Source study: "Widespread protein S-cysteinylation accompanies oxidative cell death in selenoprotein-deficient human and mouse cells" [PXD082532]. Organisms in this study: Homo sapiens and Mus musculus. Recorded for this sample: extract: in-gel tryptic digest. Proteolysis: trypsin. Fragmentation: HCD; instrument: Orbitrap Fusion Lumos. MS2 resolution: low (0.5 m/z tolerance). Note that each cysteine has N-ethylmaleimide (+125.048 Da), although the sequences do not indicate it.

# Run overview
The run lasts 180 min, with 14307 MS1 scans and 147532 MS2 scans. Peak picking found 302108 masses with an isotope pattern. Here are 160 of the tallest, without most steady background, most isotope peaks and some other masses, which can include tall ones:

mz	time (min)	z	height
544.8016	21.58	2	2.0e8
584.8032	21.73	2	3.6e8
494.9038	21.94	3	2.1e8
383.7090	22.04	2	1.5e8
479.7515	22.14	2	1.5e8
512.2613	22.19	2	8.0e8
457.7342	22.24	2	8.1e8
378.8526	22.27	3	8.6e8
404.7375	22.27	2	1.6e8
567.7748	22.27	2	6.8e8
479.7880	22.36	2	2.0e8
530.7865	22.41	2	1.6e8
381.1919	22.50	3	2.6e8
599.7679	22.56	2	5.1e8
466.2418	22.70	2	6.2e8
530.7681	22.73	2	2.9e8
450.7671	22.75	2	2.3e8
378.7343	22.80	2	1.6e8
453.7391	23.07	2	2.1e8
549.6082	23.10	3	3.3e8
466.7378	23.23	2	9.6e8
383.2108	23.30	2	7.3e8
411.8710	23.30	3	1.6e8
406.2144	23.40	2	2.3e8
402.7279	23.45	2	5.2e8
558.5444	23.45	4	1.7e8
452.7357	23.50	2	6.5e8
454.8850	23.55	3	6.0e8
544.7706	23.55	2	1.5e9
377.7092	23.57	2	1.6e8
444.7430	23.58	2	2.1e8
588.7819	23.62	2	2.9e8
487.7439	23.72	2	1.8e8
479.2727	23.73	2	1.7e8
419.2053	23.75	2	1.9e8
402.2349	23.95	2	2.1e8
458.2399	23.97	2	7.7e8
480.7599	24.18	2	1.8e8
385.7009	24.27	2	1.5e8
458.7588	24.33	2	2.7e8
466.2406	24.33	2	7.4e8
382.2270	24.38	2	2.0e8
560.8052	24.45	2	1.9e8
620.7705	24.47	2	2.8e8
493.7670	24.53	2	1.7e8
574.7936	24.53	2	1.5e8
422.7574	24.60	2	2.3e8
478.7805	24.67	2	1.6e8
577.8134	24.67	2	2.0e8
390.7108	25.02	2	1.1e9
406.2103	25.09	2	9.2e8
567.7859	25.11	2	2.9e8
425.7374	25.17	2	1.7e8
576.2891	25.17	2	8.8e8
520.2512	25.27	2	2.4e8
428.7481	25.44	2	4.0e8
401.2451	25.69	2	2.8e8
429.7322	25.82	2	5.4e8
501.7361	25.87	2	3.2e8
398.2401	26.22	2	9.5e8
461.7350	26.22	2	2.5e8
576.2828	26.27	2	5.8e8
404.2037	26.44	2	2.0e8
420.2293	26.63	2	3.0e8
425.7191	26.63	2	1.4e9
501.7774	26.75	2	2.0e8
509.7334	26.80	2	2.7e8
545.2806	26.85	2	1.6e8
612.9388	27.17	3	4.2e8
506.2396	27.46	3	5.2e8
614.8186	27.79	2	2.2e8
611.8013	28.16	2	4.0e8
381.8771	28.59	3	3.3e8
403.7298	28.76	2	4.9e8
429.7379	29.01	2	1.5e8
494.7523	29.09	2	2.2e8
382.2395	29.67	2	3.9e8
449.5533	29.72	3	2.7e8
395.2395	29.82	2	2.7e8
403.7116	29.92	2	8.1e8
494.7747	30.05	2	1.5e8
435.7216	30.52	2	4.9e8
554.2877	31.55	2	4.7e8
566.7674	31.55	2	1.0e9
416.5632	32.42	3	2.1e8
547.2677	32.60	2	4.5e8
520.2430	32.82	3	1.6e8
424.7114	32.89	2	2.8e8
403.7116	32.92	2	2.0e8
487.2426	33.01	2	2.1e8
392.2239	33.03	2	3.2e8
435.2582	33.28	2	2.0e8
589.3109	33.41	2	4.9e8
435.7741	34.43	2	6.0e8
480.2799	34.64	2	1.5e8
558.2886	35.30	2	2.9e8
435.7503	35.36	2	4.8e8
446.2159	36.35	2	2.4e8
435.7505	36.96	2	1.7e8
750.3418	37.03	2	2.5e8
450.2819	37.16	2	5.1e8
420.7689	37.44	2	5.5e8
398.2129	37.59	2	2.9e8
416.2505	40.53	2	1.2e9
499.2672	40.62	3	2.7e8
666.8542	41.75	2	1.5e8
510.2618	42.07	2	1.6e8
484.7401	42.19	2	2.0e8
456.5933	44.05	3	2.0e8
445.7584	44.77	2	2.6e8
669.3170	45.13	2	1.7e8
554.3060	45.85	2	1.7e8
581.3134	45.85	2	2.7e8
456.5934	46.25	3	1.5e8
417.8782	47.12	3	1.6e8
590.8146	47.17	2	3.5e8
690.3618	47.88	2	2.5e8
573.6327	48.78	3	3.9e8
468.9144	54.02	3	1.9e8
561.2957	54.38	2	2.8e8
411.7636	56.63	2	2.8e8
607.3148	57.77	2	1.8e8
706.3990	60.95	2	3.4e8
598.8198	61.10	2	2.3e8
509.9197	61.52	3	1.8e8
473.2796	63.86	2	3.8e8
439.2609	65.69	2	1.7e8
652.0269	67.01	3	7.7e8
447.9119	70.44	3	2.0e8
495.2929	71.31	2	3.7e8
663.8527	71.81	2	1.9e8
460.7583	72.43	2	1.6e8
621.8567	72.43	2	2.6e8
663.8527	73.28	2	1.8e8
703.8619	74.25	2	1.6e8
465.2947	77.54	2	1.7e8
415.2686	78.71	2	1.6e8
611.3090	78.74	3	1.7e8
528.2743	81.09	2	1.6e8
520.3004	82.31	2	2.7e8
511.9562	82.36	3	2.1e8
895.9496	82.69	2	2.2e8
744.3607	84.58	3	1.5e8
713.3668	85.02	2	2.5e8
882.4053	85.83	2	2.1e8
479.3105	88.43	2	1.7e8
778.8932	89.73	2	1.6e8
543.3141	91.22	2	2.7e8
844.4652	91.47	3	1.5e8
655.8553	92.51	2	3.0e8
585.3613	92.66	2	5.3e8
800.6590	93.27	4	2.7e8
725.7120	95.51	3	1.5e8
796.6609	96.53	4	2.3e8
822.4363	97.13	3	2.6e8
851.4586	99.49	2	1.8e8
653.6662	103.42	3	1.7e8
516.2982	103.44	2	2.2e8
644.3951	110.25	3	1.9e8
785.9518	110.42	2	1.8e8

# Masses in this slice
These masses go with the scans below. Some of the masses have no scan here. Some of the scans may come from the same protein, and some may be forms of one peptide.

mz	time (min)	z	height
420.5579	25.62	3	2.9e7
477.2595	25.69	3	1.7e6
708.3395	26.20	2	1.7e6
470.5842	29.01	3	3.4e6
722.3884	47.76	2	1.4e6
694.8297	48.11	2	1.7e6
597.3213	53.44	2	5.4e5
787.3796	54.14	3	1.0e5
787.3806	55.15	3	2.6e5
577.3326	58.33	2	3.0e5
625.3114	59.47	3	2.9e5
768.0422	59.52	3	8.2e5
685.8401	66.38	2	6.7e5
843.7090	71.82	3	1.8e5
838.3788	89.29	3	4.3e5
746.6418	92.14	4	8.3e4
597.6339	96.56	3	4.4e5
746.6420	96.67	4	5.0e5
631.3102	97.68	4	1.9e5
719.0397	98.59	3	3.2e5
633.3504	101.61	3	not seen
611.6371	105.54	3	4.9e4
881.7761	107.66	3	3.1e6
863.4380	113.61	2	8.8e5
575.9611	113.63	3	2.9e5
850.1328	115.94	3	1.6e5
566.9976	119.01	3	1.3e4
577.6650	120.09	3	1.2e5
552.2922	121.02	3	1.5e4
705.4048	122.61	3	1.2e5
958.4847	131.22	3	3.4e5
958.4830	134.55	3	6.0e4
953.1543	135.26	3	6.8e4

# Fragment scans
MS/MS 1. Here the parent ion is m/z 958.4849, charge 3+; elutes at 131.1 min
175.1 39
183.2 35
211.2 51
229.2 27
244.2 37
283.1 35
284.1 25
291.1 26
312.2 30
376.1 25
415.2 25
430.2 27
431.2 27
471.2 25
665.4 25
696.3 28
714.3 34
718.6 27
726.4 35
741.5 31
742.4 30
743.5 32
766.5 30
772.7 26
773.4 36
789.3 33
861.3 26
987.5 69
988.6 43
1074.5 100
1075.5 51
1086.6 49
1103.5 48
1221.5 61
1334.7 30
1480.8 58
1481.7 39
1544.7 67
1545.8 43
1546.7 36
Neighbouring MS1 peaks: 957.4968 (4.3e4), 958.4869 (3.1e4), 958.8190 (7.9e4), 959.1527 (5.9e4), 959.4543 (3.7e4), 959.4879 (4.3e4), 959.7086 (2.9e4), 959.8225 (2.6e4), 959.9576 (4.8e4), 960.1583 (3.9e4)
Identified fragments: none made
ID: unassigned

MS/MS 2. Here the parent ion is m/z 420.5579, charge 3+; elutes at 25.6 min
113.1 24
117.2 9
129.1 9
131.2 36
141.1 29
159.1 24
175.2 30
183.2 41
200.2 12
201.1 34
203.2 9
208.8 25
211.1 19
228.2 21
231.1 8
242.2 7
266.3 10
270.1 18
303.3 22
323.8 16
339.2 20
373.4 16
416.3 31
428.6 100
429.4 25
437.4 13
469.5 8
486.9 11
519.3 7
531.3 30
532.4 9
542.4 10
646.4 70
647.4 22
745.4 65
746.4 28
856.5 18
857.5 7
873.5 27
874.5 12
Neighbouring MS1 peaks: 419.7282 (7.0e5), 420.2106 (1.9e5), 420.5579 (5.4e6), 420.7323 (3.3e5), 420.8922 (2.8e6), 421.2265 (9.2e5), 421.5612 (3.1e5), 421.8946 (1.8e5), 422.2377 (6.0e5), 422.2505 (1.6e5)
Identified fragments: y_1 +R 175.2 | y_2 +K 303.3 | y_3 +I 416.3 | y_3++ 208.8 | y_4 +D 531.3 | y_4++ 266.3 | y_5 +D 646.4 | y_5++ 323.8 | y_6 +V 745.4 | y_6++ 373.4 | y_7 +Q 873.5 | y_7++ 437.4 | y_8++ +V 486.9 | b_2 +GT 159.1 | y_7-NH3 856.5 | y_9-H2O++ 542.4 | b_2-H2O 141.1 | b_3-H2O 270.1 | a_2 131.2 | y_4 isotope 532.4 | y_5 isotope 647.4 | y_6 isotope 746.4 | y_7-NH3 isotope 857.5 | y_7 isotope 874.5
ID: GTEVQVDDIKR [very high, 99%]
Protein: RuvB-like 2 (RUVBL2, Q9Y230, Homo sapiens)

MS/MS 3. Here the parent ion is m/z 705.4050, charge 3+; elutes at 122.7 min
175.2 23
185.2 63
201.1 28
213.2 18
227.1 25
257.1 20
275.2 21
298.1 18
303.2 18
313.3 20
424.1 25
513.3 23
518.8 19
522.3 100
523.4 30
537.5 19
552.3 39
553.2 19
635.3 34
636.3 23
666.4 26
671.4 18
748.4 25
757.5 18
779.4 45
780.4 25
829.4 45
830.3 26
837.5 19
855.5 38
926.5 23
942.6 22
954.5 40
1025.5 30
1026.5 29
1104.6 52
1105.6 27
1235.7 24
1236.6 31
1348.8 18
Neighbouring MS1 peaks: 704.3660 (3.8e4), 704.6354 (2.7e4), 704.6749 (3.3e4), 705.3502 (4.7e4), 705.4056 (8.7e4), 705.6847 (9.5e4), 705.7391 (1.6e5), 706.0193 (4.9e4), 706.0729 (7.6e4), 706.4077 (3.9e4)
Identified fragments: y_1 +R 175.2 | y_4 +PHL 522.3 | y_5 +L 635.3 | y_6 +I 748.4 | y_9 +GCA 1104.6 | y_10 +M 1235.7 | y_11 +L 1348.8 | b_2 +IV 213.2 | a_2 185.2 | a_3 313.3 | y_4 isotope 523.4 | y_9 isotope 1105.6
ID: IVQQIAILMGCAILPHLR [high, 90%]
Protein: Splicing factor 3B subunit 1 (SF3B1, O75533, Homo sapiens)

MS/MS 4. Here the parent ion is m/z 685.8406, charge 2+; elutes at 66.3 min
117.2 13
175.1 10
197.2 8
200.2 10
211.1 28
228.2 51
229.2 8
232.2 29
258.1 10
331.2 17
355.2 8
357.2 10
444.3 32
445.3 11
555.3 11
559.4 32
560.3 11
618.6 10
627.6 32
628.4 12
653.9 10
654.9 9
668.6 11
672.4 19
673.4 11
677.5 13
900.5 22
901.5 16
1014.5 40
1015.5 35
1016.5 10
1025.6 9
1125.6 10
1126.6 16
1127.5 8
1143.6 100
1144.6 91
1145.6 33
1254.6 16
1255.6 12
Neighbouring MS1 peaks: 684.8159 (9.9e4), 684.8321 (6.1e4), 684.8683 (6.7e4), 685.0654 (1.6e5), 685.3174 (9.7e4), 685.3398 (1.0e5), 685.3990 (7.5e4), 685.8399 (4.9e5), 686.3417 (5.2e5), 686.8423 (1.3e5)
Identified fragments: y_1 +R 175.1 | y_2 +G 232.2 | y_3 +V 331.2 | y_4 +L 444.3 | y_5 +D 559.4 | y_6 +I 672.4 | y_7 +C 900.5 | y_8 +N 1014.5 | y_9 +E 1143.6 | b_2 +VQ 228.2 | b_3 +E 357.2 | y_9-H2O 1125.6 | y_9-NH3 1126.6 | y_10-NH3 1254.6 | y_10-H2O++ 627.6 | b_2-NH3 211.1 | a_2 200.2 | y_4 isotope 445.3 | y_5 isotope 560.3 | y_6 isotope 673.4 | y_7 isotope 901.5 | y_9-NH3 isotope 1127.5 | y_9 isotope 1144.6 | y_10-NH3 isotope 1255.6
ID: VQENCIDLVGR [very high, 99%]
Protein: Splicing factor 3B subunit 1 (SF3B1, O75533, Homo sapiens)

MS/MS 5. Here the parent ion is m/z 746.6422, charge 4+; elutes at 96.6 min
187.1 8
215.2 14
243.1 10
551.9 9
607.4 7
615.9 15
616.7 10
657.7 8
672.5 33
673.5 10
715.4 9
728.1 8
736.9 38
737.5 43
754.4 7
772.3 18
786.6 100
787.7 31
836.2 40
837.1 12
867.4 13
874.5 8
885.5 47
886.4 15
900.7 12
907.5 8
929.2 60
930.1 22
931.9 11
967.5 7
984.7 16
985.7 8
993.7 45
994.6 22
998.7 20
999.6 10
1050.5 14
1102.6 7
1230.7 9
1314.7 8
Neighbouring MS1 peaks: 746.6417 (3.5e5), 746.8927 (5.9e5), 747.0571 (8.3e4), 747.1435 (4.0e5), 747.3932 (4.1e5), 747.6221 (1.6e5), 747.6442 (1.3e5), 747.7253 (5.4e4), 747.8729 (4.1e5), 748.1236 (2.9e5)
Identified fragments: y_9 874.5 | y_11 +ID 1102.6 | y_12 +Q 1230.7 | y_12++ 615.9 | y_13++ +I 672.5 | y_14++ +E 736.9 | y_15++ +V 786.6 | y_16++ +V 836.2 | y_17++ +E 900.7 | y_18++ +G 929.2 | y_19++ +E 993.7 | y_20++ +I 1050.5 | b_6 772.3 | b_7 +I 885.5 | b_11++ 657.7 | y_14-H2O++ 728.1 | y_19-H2O++ 984.7 | b_6-H2O 754.4 | b_7-H2O 867.4 | y_11++ or y_16-H2O+++ 551.9 | b_7 isotope 886.4
ID: [+42.0106]-IKEETEIIEGEVVEIQIDRPATGTGSK [very low, 30%]; something else [moderate, 70%]
Protein: RuvB-like 2 (RUVBL2, Q9Y230, Homo sapiens), if the peptide is right

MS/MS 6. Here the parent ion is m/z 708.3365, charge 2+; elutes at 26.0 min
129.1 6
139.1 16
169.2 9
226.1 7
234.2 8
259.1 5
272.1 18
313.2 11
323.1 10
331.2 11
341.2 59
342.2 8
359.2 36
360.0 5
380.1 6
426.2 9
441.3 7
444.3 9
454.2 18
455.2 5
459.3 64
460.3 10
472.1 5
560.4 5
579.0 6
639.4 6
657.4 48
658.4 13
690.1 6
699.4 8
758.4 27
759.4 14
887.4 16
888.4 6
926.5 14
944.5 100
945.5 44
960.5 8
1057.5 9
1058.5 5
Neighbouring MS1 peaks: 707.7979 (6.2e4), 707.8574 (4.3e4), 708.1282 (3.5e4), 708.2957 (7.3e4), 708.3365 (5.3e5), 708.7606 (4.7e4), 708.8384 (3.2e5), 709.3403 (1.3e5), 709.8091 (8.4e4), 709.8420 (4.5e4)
Identified fragments: y_2 +SK 234.2 | y_5 +PGA 459.3 | y_6 +T 560.4 | y_7 +P 657.4 | y_8 +T 758.4 | y_9 +E 887.4 | y_10 +G 944.5 | y_11 +I 1057.5 | b_3 +[+42.0106]-GGD 272.1 | b_4 +S 359.2 | b_5 +I 472.1 | y_5-H2O 441.3 | y_7-H2O 639.4 | y_10-H2O 926.5 | b_2-H2O 139.1 | b_4-H2O 341.2 | b_5-H2O 454.2 | a_4 331.2 | y_9++ or a_5 444.3 | p-H2O++ 699.4 | b_4 isotope 360.0 | y_5 isotope 460.3 | y_9 isotope 888.4 | y_10 isotope 945.5 | y_11 isotope 1058.5
ID: [+42.0106]-GGDSIGETPTPGASK [high, 85%]; something else [very low, 15%]
Protein: Splicing factor 3B subunit 1 (SF3B1, O75533, Homo sapiens)

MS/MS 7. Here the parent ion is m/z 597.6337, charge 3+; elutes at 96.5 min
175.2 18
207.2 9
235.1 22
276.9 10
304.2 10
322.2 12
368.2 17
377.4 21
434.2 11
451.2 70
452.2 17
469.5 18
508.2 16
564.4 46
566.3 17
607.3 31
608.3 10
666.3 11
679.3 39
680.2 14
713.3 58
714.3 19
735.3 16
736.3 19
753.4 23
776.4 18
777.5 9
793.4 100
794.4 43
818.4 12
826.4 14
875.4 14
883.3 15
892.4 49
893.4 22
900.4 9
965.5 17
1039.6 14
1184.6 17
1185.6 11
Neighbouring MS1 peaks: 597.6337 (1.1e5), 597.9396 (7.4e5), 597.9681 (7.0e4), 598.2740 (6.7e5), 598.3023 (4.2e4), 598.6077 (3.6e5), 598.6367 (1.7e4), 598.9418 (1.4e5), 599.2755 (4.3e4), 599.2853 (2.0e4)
Identified fragments: y_1 +R 175.2 | y_2 +F 322.2 | y_3 +E 451.2 | y_4 +D 566.3 | y_5 +F 713.3 | y_6 +I 826.4 | y_9 +PNF 1184.6 | b_5 508.2 | b_6 +V 607.3 | b_8 +PN 818.4 | b_9 +F 965.5 | b_13++ 735.3 | y_3-NH3 434.2 | y_2-H2O or b_6++ 304.2 | y_3 isotope 452.2 | b_6 isotope 608.3 | y_5 isotope 714.3 | y_9 isotope 1185.6
ID: VAEAHVPNFIFDEFR [very high, 99%]
Protein: WASH complex subunit 5 (WASHC5, Q12768, Homo sapiens)

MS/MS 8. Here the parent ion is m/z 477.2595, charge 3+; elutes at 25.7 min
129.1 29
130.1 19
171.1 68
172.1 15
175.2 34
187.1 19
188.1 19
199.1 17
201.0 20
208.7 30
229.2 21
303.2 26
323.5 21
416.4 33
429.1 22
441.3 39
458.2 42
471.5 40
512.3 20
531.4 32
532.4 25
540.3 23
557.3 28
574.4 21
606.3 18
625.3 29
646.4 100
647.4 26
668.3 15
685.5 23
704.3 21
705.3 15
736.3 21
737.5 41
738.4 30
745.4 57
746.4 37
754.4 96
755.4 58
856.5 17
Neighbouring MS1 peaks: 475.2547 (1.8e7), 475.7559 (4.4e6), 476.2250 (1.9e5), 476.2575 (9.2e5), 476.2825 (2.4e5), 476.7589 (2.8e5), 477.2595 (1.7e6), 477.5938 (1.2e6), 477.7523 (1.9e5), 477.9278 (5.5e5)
Compared with scan 2, this peptide measures about 170.10 Da heavier. The peaks in common include scan 2's y_1, y_2, y_3, y_3++, y_4, y_5 and y_6.
Identified fragments: y_1 +R 175.2 | y_2 +K 303.2 | y_3 +I 416.4 | y_3++ 208.7 | y_4 +D 531.4 | y_5 +D 646.4 | y_6 +V 745.4 | b_1 +[+42.0106]-K 171.1 | b_4 +GTE 458.2 | b_5 +V 557.3 | b_6 +Q 685.5 | y_7-NH3 856.5 | b_5-NH3 540.3 | b_8-H2O++ or b_4-NH3 441.3 | p-H2O+++ 471.5 | y_5 isotope 647.4
ID: [+42.0106]-KGTEVQVDDIKR [moderate, 80%]; something else [very low, 20%]
Protein: RuvB-like 2 (RUVBL2, Q9Y230, Homo sapiens), if the peptide is right

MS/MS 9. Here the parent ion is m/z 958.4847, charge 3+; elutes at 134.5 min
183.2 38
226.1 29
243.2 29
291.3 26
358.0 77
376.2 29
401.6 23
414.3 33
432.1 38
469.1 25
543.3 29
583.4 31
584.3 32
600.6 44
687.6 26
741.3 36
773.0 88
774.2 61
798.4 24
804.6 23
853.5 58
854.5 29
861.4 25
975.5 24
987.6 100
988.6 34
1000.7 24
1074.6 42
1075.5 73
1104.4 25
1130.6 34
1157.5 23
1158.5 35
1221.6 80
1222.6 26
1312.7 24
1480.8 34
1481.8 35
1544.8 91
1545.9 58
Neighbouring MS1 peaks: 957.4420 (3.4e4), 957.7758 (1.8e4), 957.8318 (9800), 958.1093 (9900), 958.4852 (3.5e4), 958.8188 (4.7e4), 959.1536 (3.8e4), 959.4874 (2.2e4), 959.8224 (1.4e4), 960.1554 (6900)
Identified fragments: y_3 +QER 432.1 | y_8 987.6 | y_9 +S 1074.6 | y_10 +M[+15.9949] 1221.6 | y_13 +PLL 1544.8 | y_13++ 773.0 | b_3 +[+42.0106]-EFG 376.2 | b_8 861.4 | b_9 +N 975.5 | y_3-H2O 414.3 | b_6-H2O 583.4 | b_12-NH3 1312.7 | a_2 291.3 | y_8 isotope 988.6 | y_10 isotope 1222.6 | y_13 isotope 1545.9
ID: [+42.0106]-EFGAGPLFNQILPLLM[+15.9949]SPTLEDQER [very low, 25%]; something else [moderate, 75%]
Protein: Splicing factor 3B subunit 1 (SF3B1, O75533, Homo sapiens), if the peptide is right

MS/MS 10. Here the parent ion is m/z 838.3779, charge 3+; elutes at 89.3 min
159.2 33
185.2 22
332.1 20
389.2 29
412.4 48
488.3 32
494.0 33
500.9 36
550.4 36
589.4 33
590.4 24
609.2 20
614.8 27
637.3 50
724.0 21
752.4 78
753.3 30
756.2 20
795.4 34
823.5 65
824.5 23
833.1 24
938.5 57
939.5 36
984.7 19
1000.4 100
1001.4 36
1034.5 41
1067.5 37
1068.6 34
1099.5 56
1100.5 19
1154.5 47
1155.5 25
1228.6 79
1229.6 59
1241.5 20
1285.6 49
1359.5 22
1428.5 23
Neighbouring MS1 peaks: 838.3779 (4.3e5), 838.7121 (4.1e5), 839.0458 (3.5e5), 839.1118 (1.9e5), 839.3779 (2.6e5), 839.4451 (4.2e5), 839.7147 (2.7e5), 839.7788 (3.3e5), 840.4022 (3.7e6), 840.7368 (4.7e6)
Identified fragments: y_3 +LTR 389.2 | y_4 +V 488.3 | y_5 +T 589.4 | y_6 +Y 752.4 | y_7 +A 823.5 | y_7++ 412.4 | y_8 +D 938.5 | y_9 +E 1067.5 | y_10 +S 1154.5 | y_11 +M 1285.6 | b_7 1000.4 | b_7++ 500.9 | b_8 +V 1099.5 | b_8++ 550.4 | b_9 +E 1228.6 | b_9++ 614.8 | b_10 +M 1359.5 | b_11++ +S 724.0 | b_4-H2O 609.2 | b_11-H2O 1428.5 | y_6 isotope 753.3 | y_7 isotope 824.5 | y_8 isotope 939.5 | b_7 isotope 1001.4 | b_8 isotope 1100.5 | y_10 isotope 1155.5 | b_9 isotope 1229.6
ID: IRCEEEDVEMSEDAYTVLTR [very high, 99%]
Protein: RuvB-like 2 (RUVBL2, Q9Y230, Homo sapiens)

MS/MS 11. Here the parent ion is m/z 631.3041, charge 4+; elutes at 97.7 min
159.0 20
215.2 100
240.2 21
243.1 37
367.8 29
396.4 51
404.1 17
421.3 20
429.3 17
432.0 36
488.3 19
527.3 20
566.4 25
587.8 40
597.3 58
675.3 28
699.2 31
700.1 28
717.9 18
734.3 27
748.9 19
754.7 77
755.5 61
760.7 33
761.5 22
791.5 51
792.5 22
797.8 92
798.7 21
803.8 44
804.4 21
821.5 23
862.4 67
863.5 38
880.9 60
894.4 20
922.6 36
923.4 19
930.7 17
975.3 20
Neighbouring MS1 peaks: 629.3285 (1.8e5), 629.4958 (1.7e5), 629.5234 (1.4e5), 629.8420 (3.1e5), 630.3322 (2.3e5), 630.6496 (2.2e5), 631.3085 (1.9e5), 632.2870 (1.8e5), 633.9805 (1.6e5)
Identified fragments: y_5 597.3 | y_6 +H 734.3 | y_6++ 367.8 | y_7 +G 791.5 | y_7++ 396.4 | y_8 +A 862.4 | y_8++ 432.0 | y_9 +I 975.3 | y_9++ 488.3 | y_12++ +YEE 699.2 | y_15++ +HQV 880.9 | y_15+++ 587.8 | y_16++ +V 930.7 | y_17+++ +Y 675.3 | y_19+++ +QE 760.7 | b_2 +LE 243.1 | a_2 215.2 | y_7 isotope 792.5 | y_8 isotope 863.5
ID: LEQEYVHQVYEEIAGHFSSTR [very high, 99%]
Protein: tRNA (carboxymethyluridine(34)-5-O)-methyltransferase ALKBH8 (ALKBH8, Q96BT7, Homo sapiens)

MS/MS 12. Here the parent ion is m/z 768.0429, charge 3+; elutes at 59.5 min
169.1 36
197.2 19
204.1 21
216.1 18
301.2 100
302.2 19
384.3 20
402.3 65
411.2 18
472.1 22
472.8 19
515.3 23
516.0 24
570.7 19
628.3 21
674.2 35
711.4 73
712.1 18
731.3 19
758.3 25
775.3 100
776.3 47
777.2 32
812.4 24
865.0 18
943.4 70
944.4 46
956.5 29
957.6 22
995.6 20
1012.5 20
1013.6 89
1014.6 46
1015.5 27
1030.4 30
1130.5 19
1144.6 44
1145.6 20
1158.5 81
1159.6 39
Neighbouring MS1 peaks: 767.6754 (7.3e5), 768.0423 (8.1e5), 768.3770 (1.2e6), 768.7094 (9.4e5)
Identified fragments: y_2 +GK 204.1 | y_3 +P 301.2 | y_4 +T 402.3 | y_5 +L 515.3 | y_7 +PV 711.4 | y_8 +T 812.4 | y_10 +GS 956.5 | y_11 +G 1013.6 | y_12 +M 1144.6 | b_5 674.2 | b_6 +T 775.3 | b_8 +PA 943.4 | b_8++ 472.1 | b_9 +S 1030.4 | b_9++ 516.0 | b_10 +Q 1158.5 | y_4-H2O 384.3 | b_6-NH3 758.3 | b_9-H2O 1012.5 | a_2 216.1 | a_10 1130.5 | b_6 isotope 776.3 | b_8 isotope 944.4 | y_10 isotope 957.6 | y_11 isotope 1014.6 | y_12 isotope 1145.6 | b_10 isotope 1159.6
ID: SRWDETPASQMGGSTPVLTPGK [very high, 99%]
Protein: Splicing factor 3B subunit 1 (SF3B1, O75533, Homo sapiens)

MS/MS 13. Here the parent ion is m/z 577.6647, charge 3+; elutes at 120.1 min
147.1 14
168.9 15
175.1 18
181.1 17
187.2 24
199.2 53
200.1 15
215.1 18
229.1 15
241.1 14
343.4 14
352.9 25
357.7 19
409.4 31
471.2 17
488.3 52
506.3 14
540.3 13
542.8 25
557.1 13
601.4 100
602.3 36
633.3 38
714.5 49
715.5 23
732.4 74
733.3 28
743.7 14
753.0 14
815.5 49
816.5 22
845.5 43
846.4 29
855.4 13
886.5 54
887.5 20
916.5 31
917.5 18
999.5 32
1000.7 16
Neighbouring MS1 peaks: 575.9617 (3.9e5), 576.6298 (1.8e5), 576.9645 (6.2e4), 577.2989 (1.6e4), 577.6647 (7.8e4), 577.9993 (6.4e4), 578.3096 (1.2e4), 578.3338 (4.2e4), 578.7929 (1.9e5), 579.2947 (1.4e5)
Identified fragments: y_1 +K 147.1 | y_4 +NNL 488.3 | y_5 +L 601.4 | y_6 +L 714.5 | y_7 +T 815.5 | y_8 +A 886.5 | y_14++ 753.0 | y_15+++ +I 540.3 | b_6 633.3 | b_7 +V 732.4 | b_8 +L 845.5 | b_9 +A 916.5 | y_4-NH3 471.2 | a_2 199.2 | y_6++ or b_7-H2O++ 357.7 | y_9 or b_10-H2O 999.5 | y_5 isotope 602.3 | y_6 isotope 715.5 | b_7 isotope 733.3 | y_7 isotope 816.5 | b_8 isotope 846.4 | y_8 isotope 887.5 | b_9 isotope 917.5
ID: [+42.0106]-AIGPHDVLATLLNNLK [high, 85%]; something else [very low, 15%]
Protein: Splicing factor 3B subunit 1 (SF3B1, O75533, Homo sapiens)

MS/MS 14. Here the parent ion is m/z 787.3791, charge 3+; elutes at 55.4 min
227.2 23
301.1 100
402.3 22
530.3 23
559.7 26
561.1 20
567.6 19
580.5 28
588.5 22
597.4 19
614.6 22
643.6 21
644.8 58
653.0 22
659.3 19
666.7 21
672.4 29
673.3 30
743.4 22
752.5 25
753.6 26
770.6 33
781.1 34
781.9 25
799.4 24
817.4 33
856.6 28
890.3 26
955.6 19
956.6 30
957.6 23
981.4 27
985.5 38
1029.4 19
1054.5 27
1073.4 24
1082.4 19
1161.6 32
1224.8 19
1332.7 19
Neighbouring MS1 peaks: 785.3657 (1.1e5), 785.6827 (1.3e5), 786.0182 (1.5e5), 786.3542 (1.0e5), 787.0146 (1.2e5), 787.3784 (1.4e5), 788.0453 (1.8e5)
Identified fragments: y_3 +PGK 301.1 | y_4 +T 402.3 | y_6 +VL 614.6 | y_10 956.6 | y_13++ +QM[+15.9949]G 644.8 | b_6 817.4 | b_8 +PA 985.5 | y_6-NH3 597.4 | b_6-H2O 799.4 | b_9-H2O 1054.5 | y_10 isotope 957.6
ID: [+42.0106]-SRWDETPASQM[+15.9949]GGSTPVLTPGK [very low, 35%]; something else [moderate, 65%]
Protein: Splicing factor 3B subunit 1 (SF3B1, O75533, Homo sapiens), if the peptide is right

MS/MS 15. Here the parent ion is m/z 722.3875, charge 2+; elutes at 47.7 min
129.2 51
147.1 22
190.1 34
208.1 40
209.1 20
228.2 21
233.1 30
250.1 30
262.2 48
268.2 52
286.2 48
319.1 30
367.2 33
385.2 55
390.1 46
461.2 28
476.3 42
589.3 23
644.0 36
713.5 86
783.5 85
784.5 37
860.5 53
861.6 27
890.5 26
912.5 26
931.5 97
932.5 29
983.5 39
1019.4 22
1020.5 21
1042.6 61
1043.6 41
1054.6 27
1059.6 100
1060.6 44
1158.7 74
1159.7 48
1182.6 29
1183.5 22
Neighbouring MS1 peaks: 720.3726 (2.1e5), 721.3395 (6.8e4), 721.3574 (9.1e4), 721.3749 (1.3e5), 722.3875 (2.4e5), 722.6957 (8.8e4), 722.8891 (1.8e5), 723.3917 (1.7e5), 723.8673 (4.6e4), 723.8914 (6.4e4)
Identified fragments: y_1 +K 147.1 | y_2 +D 262.2 | y_4 +TI 476.3 | y_5 +I 589.3 | y_8 +GDV 860.5 | y_9 +A 931.5 | y_10 +Q 1059.6 | y_11 +V 1158.7 | y_12++ +K 644.0 | b_2 +[+42.0106]-DK 286.2 | b_3 +V 385.2 | b_11 1182.6 | y_1-H2O 129.2 | b_2-H2O 268.2 | b_3-H2O 367.2 | p-H2O++ 713.5 | y_8 isotope 861.6 | y_9 isotope 932.5 | y_10 isotope 1060.6 | y_11 isotope 1159.7 | b_11 isotope 1183.5
ID: [+42.0106]-DKVQAGDVITIDK [moderate, 80%]; something else [very low, 20%]
Protein: RuvB-like 2 (RUVBL2, Q9Y230, Homo sapiens), if the peptide is right

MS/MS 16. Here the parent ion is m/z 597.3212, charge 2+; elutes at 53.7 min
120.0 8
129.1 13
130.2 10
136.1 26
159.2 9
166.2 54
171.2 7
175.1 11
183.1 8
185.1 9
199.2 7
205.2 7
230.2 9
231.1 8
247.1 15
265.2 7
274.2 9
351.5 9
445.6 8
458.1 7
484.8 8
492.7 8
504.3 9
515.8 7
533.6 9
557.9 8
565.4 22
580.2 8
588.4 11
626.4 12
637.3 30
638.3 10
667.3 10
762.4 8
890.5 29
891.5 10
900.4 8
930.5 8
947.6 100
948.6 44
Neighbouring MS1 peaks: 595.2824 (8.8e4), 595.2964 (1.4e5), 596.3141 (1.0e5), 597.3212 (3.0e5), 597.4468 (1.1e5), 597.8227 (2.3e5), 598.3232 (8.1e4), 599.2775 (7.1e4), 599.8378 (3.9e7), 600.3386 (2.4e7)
Identified fragments: y_1 +R 175.1 | y_2 +V 274.2 | y_5 +SYL 637.3 | y_8 +PGV 890.5 | y_9 +G 947.6 | b_2 +VM[+15.9949] 247.1 | b_5 +GPG 458.1 | y_9-NH3 930.5 | p-H2O++ 588.4 | imm. Y 136.1 | y_5 isotope 638.3 | y_8 isotope 891.5 | y_9 isotope 948.6
ID: VM[+15.9949]GPGVSYLVR [very high, 99%]
Protein: SHC-transforming protein 1 (SHC1, P29353, Homo sapiens)

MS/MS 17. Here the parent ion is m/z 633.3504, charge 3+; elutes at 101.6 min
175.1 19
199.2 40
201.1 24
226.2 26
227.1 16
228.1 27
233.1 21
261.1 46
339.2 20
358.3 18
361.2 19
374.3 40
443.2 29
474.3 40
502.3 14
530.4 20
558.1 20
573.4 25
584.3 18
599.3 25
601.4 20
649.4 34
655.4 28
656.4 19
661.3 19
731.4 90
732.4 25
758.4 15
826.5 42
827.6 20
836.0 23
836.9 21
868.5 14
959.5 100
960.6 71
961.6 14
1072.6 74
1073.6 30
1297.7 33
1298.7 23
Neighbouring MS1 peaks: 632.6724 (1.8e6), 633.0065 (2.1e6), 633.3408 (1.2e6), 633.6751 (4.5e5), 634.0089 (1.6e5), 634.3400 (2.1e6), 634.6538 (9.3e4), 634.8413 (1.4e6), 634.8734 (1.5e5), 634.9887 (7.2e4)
Identified fragments: y_1 +R 175.1 | y_2 +W 361.2 | y_3 +L 474.3 | y_4 +V 573.4 | y_6 +GT 731.4 | y_7 +C 959.5 | y_8 +I 1072.6 | y_10 +PQ 1297.7 | y_10++ 649.4 | y_13++ +PYL 836.0 | b_2 +VK 228.1 | b_5 +PYL 601.4 | b_7 +PQ 826.5 | b_9++ or b_5-NH3 584.3 | y_6 isotope 732.4 | b_7 isotope 827.6 | y_7 isotope 960.6 | y_8 isotope 1073.6 | y_10 isotope 1298.7
ID: VKPYLPQICGTVLWR [very high, 99%]
Protein: Splicing factor 3B subunit 1 (SF3B1, O75533, Homo sapiens)

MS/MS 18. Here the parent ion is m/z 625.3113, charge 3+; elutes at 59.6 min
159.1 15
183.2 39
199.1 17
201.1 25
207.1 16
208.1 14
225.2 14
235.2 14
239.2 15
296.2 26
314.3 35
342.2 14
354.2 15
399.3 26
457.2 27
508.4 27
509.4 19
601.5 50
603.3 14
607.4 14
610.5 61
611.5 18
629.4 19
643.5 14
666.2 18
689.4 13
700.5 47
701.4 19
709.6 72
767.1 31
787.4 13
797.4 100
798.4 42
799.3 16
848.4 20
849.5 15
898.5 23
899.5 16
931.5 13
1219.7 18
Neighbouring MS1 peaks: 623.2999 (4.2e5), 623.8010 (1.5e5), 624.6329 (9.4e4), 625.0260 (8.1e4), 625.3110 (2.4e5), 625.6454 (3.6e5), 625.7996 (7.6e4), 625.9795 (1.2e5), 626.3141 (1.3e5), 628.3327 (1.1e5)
Identified fragments: y_7 629.4 | y_8 +A 700.5 | y_9 +P 797.4 | y_9++ 399.3 | y_10 +T 898.5 | y_13 +PSH 1219.7 | y_13++ 610.5 | y_15++ +PT 709.6 | y_16++ +D 767.1 | b_2 +[+42.0106]-IW 342.2 | b_3 +D 457.2 | y_13-H2O++ 601.5 | a_2 314.3 | imm. W 159.1 | y_8 isotope 701.4 | y_9 isotope 798.4 | y_10 isotope 899.5
ID: [+42.0106]-IWDPTPSHTPAGAATPGR [very low, 35%]; something else [moderate, 65%]
Protein: Splicing factor 3B subunit 1 (SF3B1, O75533, Homo sapiens), if the peptide is right

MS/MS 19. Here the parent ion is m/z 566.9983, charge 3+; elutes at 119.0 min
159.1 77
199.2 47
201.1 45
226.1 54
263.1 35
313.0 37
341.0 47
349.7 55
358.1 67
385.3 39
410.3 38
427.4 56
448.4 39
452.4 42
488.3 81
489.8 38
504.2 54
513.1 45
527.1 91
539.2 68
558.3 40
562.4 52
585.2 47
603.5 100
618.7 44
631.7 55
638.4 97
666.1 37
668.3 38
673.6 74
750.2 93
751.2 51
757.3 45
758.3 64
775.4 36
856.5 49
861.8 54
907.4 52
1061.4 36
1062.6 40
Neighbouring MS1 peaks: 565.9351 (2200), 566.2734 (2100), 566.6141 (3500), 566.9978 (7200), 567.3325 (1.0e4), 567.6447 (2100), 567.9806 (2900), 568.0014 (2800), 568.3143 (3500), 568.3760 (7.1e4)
Identified fragments: none made
ID: unidentified

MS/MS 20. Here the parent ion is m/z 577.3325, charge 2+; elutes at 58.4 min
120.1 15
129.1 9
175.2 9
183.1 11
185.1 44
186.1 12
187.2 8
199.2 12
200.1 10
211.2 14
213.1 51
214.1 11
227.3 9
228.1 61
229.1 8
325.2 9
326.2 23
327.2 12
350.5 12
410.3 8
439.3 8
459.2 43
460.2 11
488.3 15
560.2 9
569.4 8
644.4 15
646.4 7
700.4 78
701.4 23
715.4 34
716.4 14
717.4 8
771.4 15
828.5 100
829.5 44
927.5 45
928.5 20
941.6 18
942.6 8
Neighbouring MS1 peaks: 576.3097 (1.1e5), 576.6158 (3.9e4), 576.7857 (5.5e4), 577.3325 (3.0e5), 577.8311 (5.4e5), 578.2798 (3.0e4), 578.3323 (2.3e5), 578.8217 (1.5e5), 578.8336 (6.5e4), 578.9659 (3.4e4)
Identified fragments: y_5 459.2 | y_7 +GQ 644.4 | y_8 +A 715.4 | y_9 +I 828.5 | y_10 +L 941.6 | b_2 +[+42.0106]-AV 213.1 | b_3 +L 326.2 | b_4 +I 439.3 | y_1-H2O 129.1 | a_2 185.1 | y_5 isotope 460.2 | y_8 isotope 716.4 | y_9 isotope 829.5 | y_10 isotope 942.6
ID: [+42.0106]-AVLIAGQPGTGK [very low, 35%]; something else [moderate, 65%]
Protein: RuvB-like 2 (RUVBL2, Q9Y230, Homo sapiens), if the peptide is right

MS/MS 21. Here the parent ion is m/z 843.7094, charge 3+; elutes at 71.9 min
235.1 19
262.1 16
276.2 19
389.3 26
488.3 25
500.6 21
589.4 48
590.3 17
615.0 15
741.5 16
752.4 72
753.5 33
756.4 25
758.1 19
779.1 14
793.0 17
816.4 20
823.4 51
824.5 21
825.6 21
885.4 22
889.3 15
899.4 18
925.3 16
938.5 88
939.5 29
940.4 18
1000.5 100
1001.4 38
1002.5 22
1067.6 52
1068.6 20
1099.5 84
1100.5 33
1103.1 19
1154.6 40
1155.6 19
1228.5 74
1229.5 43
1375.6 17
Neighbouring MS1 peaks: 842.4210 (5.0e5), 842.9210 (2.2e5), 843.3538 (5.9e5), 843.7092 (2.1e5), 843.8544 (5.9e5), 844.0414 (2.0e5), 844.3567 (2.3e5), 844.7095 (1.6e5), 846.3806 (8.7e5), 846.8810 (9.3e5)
Compared with scan 10, this peptide measures about 15.99 Da heavier. The peaks in common include that scan's y_3, y_4, y_5, y_6, y_7, y_8, y_9 and y_10. Moved by the same mass: scan 10's b_10 to 1375.6.
Identified fragments: y_2 +TR 276.2 | y_3 +L 389.3 | y_4 +V 488.3 | y_5 +T 589.4 | y_6 +Y 752.4 | y_7 +A 823.4 | y_8 +D 938.5 | y_9 +E 1067.6 | y_10 +S 1154.6 | b_5 756.4 | b_6 +E 885.4 | b_7 +D 1000.5 | b_7++ 500.6 | b_8 +V 1099.5 | b_9 +E 1228.5 | b_9++ 615.0 | b_10 +M[+15.9949] 1375.6 | b_14++ 889.3 | y_5 isotope 590.3 | y_6 isotope 753.5 | y_7 isotope 824.5 | y_8 isotope 939.5 | b_7 isotope 1001.4 | y_9 isotope 1068.6 | b_8 isotope 1100.5 | y_10 isotope 1155.6 | b_9 isotope 1229.5
ID: IRCEEEDVEM[+15.9949]SEDAYTVLTR [very high, 99%]
Protein: RuvB-like 2 (RUVBL2, Q9Y230, Homo sapiens)

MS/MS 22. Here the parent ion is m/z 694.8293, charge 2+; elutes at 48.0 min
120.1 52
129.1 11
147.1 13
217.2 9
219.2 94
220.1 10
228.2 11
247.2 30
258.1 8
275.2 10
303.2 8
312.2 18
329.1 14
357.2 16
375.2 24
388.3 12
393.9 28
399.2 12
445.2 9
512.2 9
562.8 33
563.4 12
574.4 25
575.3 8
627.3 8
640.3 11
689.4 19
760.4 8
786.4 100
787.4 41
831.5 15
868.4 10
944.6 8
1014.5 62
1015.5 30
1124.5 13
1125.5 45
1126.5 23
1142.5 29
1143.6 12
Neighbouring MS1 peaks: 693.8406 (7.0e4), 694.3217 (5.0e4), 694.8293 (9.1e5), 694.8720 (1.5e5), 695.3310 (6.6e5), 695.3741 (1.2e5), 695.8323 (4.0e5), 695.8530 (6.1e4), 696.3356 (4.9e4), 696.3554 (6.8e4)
Identified fragments: y_1 +K 147.1 | y_2 +Q 275.2 | y_3 +L 388.3 | y_5 +GE 574.4 | y_6 +D 689.4 | y_7 +P 786.4 | y_7++ 393.9 | y_8 +C 1014.5 | y_9 +Q 1142.5 | b_2 +FV 247.2 | b_3 +Q 375.2 | y_1-H2O 129.1 | y_2-NH3 258.1 | y_9-H2O 1124.5 | y_9-NH3 1125.5 | y_9-H2O++ 562.8 | b_3-H2O 357.2 | a_2 219.2 | y_7 isotope 787.4 | y_8 isotope 1015.5 | y_9-NH3 isotope 1126.5 | y_9 isotope 1143.6
ID: FVQCPDGELQK [very high, 99%]
Protein: RuvB-like 2 (RUVBL2, Q9Y230, Homo sapiens)

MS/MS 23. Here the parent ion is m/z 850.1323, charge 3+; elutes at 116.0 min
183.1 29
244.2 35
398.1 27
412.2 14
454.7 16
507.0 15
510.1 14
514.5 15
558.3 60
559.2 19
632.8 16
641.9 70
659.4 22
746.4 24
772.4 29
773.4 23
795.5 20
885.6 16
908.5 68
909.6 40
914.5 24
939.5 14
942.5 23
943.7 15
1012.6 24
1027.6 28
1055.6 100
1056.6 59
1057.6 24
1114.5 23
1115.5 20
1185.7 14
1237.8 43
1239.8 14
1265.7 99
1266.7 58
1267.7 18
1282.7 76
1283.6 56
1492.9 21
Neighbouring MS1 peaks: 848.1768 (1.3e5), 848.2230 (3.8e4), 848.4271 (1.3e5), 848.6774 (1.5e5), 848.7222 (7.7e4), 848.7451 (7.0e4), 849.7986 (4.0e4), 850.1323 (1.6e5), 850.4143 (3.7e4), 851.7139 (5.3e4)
Identified fragments: none made
ID: no confident match

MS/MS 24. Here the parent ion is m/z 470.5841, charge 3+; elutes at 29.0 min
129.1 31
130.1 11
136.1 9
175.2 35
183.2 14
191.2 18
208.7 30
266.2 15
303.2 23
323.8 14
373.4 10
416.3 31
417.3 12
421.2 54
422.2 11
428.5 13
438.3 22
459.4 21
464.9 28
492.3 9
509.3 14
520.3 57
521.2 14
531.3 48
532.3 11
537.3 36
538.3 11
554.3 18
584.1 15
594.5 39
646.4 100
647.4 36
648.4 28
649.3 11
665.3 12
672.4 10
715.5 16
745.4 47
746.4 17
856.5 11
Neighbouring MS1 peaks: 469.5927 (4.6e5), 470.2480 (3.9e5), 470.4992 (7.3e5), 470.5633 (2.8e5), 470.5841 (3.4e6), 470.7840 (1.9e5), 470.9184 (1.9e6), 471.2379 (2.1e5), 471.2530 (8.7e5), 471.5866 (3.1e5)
Against scan 2, this peptide measures about 150.08 Da heavier. Recurring here: that scan's y_3, y_3++, y_4, y_4++, y_5, y_5++, y_6 and y_6++.
Identified fragments: y_1 +R 175.2 | y_2 +K 303.2 | y_3 +I 416.3 | y_3++ 208.7 | y_4 +D 531.3 | y_4++ 266.2 | y_5 +D 646.4 | y_5++ 323.8 | y_6 +V 745.4 | y_6++ 373.4 | b_4 438.3 | b_5 +V 537.3 | b_6 +Q 665.3 | b_10++ 554.3 | y_7-NH3 856.5 | b_4-NH3 421.2 | b_5-NH3 520.3 | a_5 509.3 | p-H2O+++ 464.9 | y_3 isotope 417.3 | b_4-NH3 isotope 422.2 | b_5-NH3 isotope 521.2 | y_4 isotope 532.3 | b_5 isotope 538.3 | y_5 isotope 647.4 | y_6 isotope 746.4
ID: KGTEVQVDDIKR plus a sodium ion in place of a proton (+21.982 Da), site not determined [high, 90%]
Protein: RuvB-like 2 (RUVBL2, Q9Y230, Homo sapiens)

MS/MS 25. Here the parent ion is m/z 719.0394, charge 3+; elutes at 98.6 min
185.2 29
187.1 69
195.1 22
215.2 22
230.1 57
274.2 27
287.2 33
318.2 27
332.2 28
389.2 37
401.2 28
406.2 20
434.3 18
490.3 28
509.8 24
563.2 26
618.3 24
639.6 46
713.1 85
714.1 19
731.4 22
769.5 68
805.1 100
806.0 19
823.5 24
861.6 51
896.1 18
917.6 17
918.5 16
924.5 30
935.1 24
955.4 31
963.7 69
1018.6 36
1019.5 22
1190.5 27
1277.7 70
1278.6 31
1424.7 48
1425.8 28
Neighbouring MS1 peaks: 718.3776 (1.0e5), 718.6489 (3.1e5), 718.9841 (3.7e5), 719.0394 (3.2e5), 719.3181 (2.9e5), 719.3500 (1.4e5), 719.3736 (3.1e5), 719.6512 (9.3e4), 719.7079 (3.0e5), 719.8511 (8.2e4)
Identified fragments: y_2 +VR 274.2 | y_4 +SE 490.3 | y_8 917.6 | y_9 +T 1018.6 | y_9++ 509.8 | y_11 +GD 1190.5 | y_12 +S 1277.7 | y_12++ 639.6 | y_15++ +ALF 805.1 | y_16++ +L 861.6 | y_17++ +F 935.1 | y_18++ +G 963.7 | b_2 +TQ 230.1 | b_3 +G 287.2 | b_4 +F 434.3 | a_4 406.2 | b_6 or y_5 618.3 | y_6 or b_7 731.4 | y_14++ or b_15++ 769.5 | y_13 or b_14 1424.7 | y_9 isotope 1019.5 | y_12 isotope 1278.6
ID: TQGFLALFSGDTGEIKSEVR [very high, 99%]
Protein: RuvB-like 2 (RUVBL2, Q9Y230, Homo sapiens)

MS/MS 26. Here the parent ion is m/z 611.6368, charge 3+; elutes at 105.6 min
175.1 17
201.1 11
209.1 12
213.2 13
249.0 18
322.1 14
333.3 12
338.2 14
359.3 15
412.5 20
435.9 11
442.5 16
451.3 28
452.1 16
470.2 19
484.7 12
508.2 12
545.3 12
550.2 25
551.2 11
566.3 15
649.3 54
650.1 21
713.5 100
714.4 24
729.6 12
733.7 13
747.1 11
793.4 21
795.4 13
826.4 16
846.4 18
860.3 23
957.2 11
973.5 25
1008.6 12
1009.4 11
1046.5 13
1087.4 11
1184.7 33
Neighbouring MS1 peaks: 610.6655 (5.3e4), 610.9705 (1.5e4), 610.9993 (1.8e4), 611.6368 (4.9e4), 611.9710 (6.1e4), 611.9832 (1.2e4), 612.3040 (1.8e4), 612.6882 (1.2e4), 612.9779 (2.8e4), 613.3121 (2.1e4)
Compared with scan 7, the neutral mass is about 42.01 Da heavier. Recurring here: that scan's y_1, y_2, y_3, y_4, y_5, y_6 and y_9. Moved by the same mass: that scan's b_5 to 550.2, b_6 to 649.3, b_8 to 860.3.
Identified fragments: y_1 +R 175.1 | y_2 +F 322.1 | y_3 +E 451.3 | y_4 +D 566.3 | y_5 +F 713.5 | y_6 +I 826.4 | y_7 +F 973.5 | y_8 +N 1087.4 | y_9 +P 1184.7 | y_14++ 846.4 | b_2 +[+42.0106]-VA 213.2 | b_5 +EAH 550.2 | b_6 +V 649.3 | b_8 +PN 860.3 | b_5 isotope 551.2 | b_6 isotope 650.1 | y_5 isotope 714.4
ID: [+42.0106]-VAEAHVPNFIFDEFR [high, 90%]
Protein: WASH complex subunit 5 (WASHC5, Q12768, Homo sapiens)

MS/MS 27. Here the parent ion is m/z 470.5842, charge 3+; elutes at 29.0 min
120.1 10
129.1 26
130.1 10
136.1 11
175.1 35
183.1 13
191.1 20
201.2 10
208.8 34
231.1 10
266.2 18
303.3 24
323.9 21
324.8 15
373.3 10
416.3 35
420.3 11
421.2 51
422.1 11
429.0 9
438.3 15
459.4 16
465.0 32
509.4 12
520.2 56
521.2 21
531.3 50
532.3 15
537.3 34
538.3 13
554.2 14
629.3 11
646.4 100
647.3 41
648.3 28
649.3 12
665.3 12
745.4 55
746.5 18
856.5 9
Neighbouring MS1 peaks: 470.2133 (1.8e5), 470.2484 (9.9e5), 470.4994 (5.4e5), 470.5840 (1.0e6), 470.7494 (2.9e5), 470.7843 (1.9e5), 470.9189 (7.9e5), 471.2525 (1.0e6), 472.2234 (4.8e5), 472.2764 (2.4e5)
The same precursor as scan 24 and at about the same time. Shared peaks include that scan's y_3, y_3++, y_4, y_4++, y_5, y_5++, y_6 and y_6++.
Identified fragments: y_1 +R 175.1 | y_2 +K 303.3 | y_3 +I 416.3 | y_3++ 208.8 | y_4 +D 531.3 | y_4++ 266.2 | y_5 +D 646.4 | y_5++ 323.9 | y_6 +V 745.4 | y_6++ 373.3 | b_4 438.3 | b_5 +V 537.3 | b_6 +Q 665.3 | b_10++ 554.2 | y_5-NH3 629.3 | y_7-NH3 856.5 | b_4-NH3 421.2 | b_5-NH3 520.2 | b_4-NH3 isotope 422.1 | b_5-NH3 isotope 521.2 | y_4 isotope 532.3 | b_5 isotope 538.3 | y_5 isotope 647.3 | y_6 isotope 746.5
ID: KGTEVQVDDIKR with a sodium ion in place of a proton (+21.982 Da); the site is not settled [high, 90%]
Protein: RuvB-like 2 (RUVBL2, Q9Y230, Homo sapiens)

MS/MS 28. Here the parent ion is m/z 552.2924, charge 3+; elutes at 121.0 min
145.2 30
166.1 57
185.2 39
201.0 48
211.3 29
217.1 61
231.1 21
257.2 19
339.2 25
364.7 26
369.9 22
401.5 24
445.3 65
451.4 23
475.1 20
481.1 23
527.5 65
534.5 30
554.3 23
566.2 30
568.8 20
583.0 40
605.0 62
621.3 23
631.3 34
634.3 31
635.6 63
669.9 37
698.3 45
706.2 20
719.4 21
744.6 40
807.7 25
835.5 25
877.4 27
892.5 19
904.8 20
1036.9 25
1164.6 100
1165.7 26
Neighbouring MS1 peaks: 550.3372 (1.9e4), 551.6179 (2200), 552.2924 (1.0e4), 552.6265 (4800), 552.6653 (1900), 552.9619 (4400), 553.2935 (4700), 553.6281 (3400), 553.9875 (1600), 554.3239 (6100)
Identified fragments: none made
ID: unidentified

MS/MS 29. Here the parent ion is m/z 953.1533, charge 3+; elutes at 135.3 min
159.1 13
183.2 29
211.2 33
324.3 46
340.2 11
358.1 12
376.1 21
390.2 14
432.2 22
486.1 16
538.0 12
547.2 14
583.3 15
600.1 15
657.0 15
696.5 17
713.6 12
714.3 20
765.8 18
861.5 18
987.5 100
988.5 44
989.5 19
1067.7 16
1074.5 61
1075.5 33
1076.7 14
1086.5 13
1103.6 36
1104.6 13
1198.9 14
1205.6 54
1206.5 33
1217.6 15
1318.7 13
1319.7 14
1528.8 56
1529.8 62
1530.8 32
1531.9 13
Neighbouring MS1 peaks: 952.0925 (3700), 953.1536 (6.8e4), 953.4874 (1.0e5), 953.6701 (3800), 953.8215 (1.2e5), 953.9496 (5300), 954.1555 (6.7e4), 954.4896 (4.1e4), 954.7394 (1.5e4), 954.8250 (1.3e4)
Identified fragments: y_3 +QER 432.2 | y_4 +D 547.2 | y_8 987.5 | y_9 +S 1074.5 | y_9++ 538.0 | y_10 +M 1205.6 | y_11 +L 1318.7 | y_13 +PL 1528.8 | b_3 +[+42.0106]-EFG 376.1 | b_7 714.3 | b_8 +F 861.5 | b_10 +NQ 1103.6 | b_3-H2O 358.1 | b_5-H2O 486.1 | b_6-H2O 583.3 | b_10-NH3 1086.5 | y_8 isotope 988.5 | y_9 isotope 1075.5 | b_10 isotope 1104.6 | y_10 isotope 1206.5 | y_13 isotope 1529.8
ID: [+42.0106]-EFGAGPLFNQILPLLMSPTLEDQER [moderate, 75%]; something else [very low, 25%]
Protein: Splicing factor 3B subunit 1 (SF3B1, O75533, Homo sapiens), if the peptide is right

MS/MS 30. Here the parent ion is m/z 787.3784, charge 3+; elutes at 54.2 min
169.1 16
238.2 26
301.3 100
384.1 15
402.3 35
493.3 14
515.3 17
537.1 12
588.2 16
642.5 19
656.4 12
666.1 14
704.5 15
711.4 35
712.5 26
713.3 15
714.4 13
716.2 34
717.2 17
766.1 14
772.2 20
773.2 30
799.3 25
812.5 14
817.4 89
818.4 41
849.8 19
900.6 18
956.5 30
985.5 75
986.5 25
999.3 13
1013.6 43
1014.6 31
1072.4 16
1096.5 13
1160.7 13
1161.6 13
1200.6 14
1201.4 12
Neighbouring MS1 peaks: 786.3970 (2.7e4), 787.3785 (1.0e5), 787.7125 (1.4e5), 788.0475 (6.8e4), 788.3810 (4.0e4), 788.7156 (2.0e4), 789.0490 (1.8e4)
Against scan 12, this peptide measures about 58.01 Da heavier. The peaks in common include scan 12's y_3, y_4, y_5, y_7, y_8, y_10 and y_11.
Identified fragments: y_3 +PGK 301.3 | y_4 +T 402.3 | y_5 +L 515.3 | y_7 +PV 711.4 | y_8 +T 812.5 | y_10 +GS 956.5 | y_11 +G 1013.6 | y_12 +M[+15.9949] 1160.7 | b_5 716.2 | b_6 +T 817.4 | b_8 +PA 985.5 | b_8++ 493.3 | b_9 +S 1072.4 | b_10 +Q 1200.6 | b_6-H2O 799.3 | b_5 isotope 717.2 | b_6 isotope 818.4 | b_8 isotope 986.5 | y_11 isotope 1014.6 | b_10 isotope 1201.4
ID: [+42.0106]-SRWDETPASQM[+15.9949]GGSTPVLTPGK [moderate, 70%]; something else [very low, 30%]
Protein: Splicing factor 3B subunit 1 (SF3B1, O75533, Homo sapiens), if the peptide is right

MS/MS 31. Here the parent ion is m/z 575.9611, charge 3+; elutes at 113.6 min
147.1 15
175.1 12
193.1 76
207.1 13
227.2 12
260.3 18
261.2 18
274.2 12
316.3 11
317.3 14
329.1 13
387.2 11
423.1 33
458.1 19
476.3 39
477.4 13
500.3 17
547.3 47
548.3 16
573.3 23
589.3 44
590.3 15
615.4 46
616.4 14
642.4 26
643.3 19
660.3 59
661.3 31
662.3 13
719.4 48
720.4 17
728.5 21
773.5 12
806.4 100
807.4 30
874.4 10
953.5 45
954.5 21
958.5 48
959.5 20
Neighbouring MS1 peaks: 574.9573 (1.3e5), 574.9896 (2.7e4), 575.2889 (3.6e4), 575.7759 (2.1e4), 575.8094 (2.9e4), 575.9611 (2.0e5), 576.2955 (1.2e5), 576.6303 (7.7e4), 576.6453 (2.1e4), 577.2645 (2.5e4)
Identified fragments: y_1 +K 147.1 | y_2 +I 260.3 | y_5 +TGE 547.3 | y_5++ 274.2 | y_7 +GD 719.4 | y_8 +S 806.4 | y_9 +F 953.5 | b_3 +[+42.0106]-TQG 329.1 | b_4 +F 476.3 | b_5 +L 589.3 | b_6 +A 660.3 | b_7 +L 773.5 | b_7++ 387.2 | b_6-H2O 642.4 | y_5 isotope 548.3 | b_6 isotope 661.3 | y_7 isotope 720.4 | y_8 isotope 807.4 | y_9 isotope 954.5
ID: [+42.0106]-TQGFLALFSGDTGEIK [high, 85%]; something else [very low, 15%]
Protein: RuvB-like 2 (RUVBL2, Q9Y230, Homo sapiens)

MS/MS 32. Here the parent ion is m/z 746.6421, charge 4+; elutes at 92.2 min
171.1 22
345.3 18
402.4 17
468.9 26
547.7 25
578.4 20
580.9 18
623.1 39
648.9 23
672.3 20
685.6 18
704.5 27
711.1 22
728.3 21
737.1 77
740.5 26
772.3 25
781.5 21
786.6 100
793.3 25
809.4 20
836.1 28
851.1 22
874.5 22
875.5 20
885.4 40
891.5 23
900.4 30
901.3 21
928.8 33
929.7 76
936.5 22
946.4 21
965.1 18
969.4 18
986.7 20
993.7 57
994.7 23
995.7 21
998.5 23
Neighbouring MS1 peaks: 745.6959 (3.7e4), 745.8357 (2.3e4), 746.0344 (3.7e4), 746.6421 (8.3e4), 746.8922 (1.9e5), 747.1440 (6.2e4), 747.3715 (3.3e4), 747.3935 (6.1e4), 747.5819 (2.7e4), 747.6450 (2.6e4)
Identified fragments: y_9 874.5 | y_13++ 672.3 | y_14++ +E 737.1 | y_15++ +V 786.6 | y_16++ +V 836.1 | y_17++ +E 900.4 | y_18++ +G 928.8 | y_19++ +E 993.7 | b_6 772.3 | b_7 +I 885.4 | b_8 +I 998.5
ID: [+42.0106]-IKEETEIIEGEVVEIQIDRPATGTGSK [low, 40%]; something else [low, 60%]
Protein: RuvB-like 2 (RUVBL2, Q9Y230, Homo sapiens), if the peptide is right

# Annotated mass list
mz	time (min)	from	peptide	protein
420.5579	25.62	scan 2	GTEVQVDDIKR	RUVBL2
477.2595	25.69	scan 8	[+42.0106]-KGTEVQVDDIKR (uncertain)	RUVBL2, if the peptide is right
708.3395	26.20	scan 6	[+42.0106]-GGDSIGETPTPGASK	SF3B1
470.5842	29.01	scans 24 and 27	KGTEVQVDDIKR plus a sodium ion in place of a proton (+21.982 Da), site not determined	RUVBL2
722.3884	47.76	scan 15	[+42.0106]-DKVQAGDVITIDK (uncertain)	RUVBL2, if the peptide is right
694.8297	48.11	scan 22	FVQCPDGELQK	RUVBL2
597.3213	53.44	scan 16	VM[+15.9949]GPGVSYLVR	SHC1
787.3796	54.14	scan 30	[+42.0106]-SRWDETPASQM[+15.9949]GGSTPVLTPGK (uncertain)	SF3B1, if the peptide is right
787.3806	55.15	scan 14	[+42.0106]-SRWDETPASQM[+15.9949]GGSTPVLTPGK (only a guess)	SF3B1, if the peptide is right
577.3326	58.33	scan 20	[+42.0106]-AVLIAGQPGTGK (only a guess)	RUVBL2, if the peptide is right
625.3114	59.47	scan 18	[+42.0106]-IWDPTPSHTPAGAATPGR (only a guess)	SF3B1, if the peptide is right
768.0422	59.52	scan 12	SRWDETPASQMGGSTPVLTPGK	SF3B1
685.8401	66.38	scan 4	VQENCIDLVGR	SF3B1
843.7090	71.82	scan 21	IRCEEEDVEM[+15.9949]SEDAYTVLTR	RUVBL2
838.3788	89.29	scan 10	IRCEEEDVEMSEDAYTVLTR	RUVBL2
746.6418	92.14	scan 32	[+42.0106]-IKEETEIIEGEVVEIQIDRPATGTGSK (only a guess)	RUVBL2, if the peptide is right
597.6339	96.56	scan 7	VAEAHVPNFIFDEFR	WASHC5
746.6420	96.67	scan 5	[+42.0106]-IKEETEIIEGEVVEIQIDRPATGTGSK (only a guess)	RUVBL2, if the peptide is right
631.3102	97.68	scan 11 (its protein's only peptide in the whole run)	LEQEYVHQVYEEIAGHFSSTR	ALKBH8 (rests on one peptide)
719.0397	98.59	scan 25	TQGFLALFSGDTGEIKSEVR	RUVBL2
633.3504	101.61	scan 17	VKPYLPQICGTVLWR	SF3B1
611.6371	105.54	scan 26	[+42.0106]-VAEAHVPNFIFDEFR	WASHC5
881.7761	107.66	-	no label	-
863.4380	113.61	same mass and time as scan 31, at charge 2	[+42.0106]-TQGFLALFSGDTGEIK	RUVBL2
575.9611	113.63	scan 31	[+42.0106]-TQGFLALFSGDTGEIK	RUVBL2
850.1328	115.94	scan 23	no label	-
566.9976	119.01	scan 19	no label	-
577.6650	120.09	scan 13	[+42.0106]-AIGPHDVLATLLNNLK	SF3B1
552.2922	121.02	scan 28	no label	-
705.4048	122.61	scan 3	IVQQIAILMGCAILPHLR	SF3B1
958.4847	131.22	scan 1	no label	-
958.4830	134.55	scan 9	[+42.0106]-EFGAGPLFNQILPLLM[+15.9949]SPTLEDQER (only a guess)	SF3B1, if the peptide is right
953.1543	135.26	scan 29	[+42.0106]-EFGAGPLFNQILPLLMSPTLEDQER (uncertain)	SF3B1, if the peptide is right

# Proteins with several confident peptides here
- Scans 2, 10, 21, 22, 24, 25, 27 and 31: 6 peptides of RuvB-like 2 (RUVBL2, Q9Y230, Homo sapiens). These scans cover residues 224-234, 254-273, 373-392 and 417-428 of its 463 residues. Scans 5, 8, 15, 20 and 32 may belong here too.
- Scans 3, 4, 6, 12, 13 and 17: 6 peptides of Splicing factor 3B subunit 1 (SF3B1, O75533, Homo sapiens). These scans cover residues 319-333, 336-357, 667-684, 925-939, 1031-1041 and 1087-1102 of its 1304 residues. Scans 9, 14, 18, 29 and 30 may belong here too.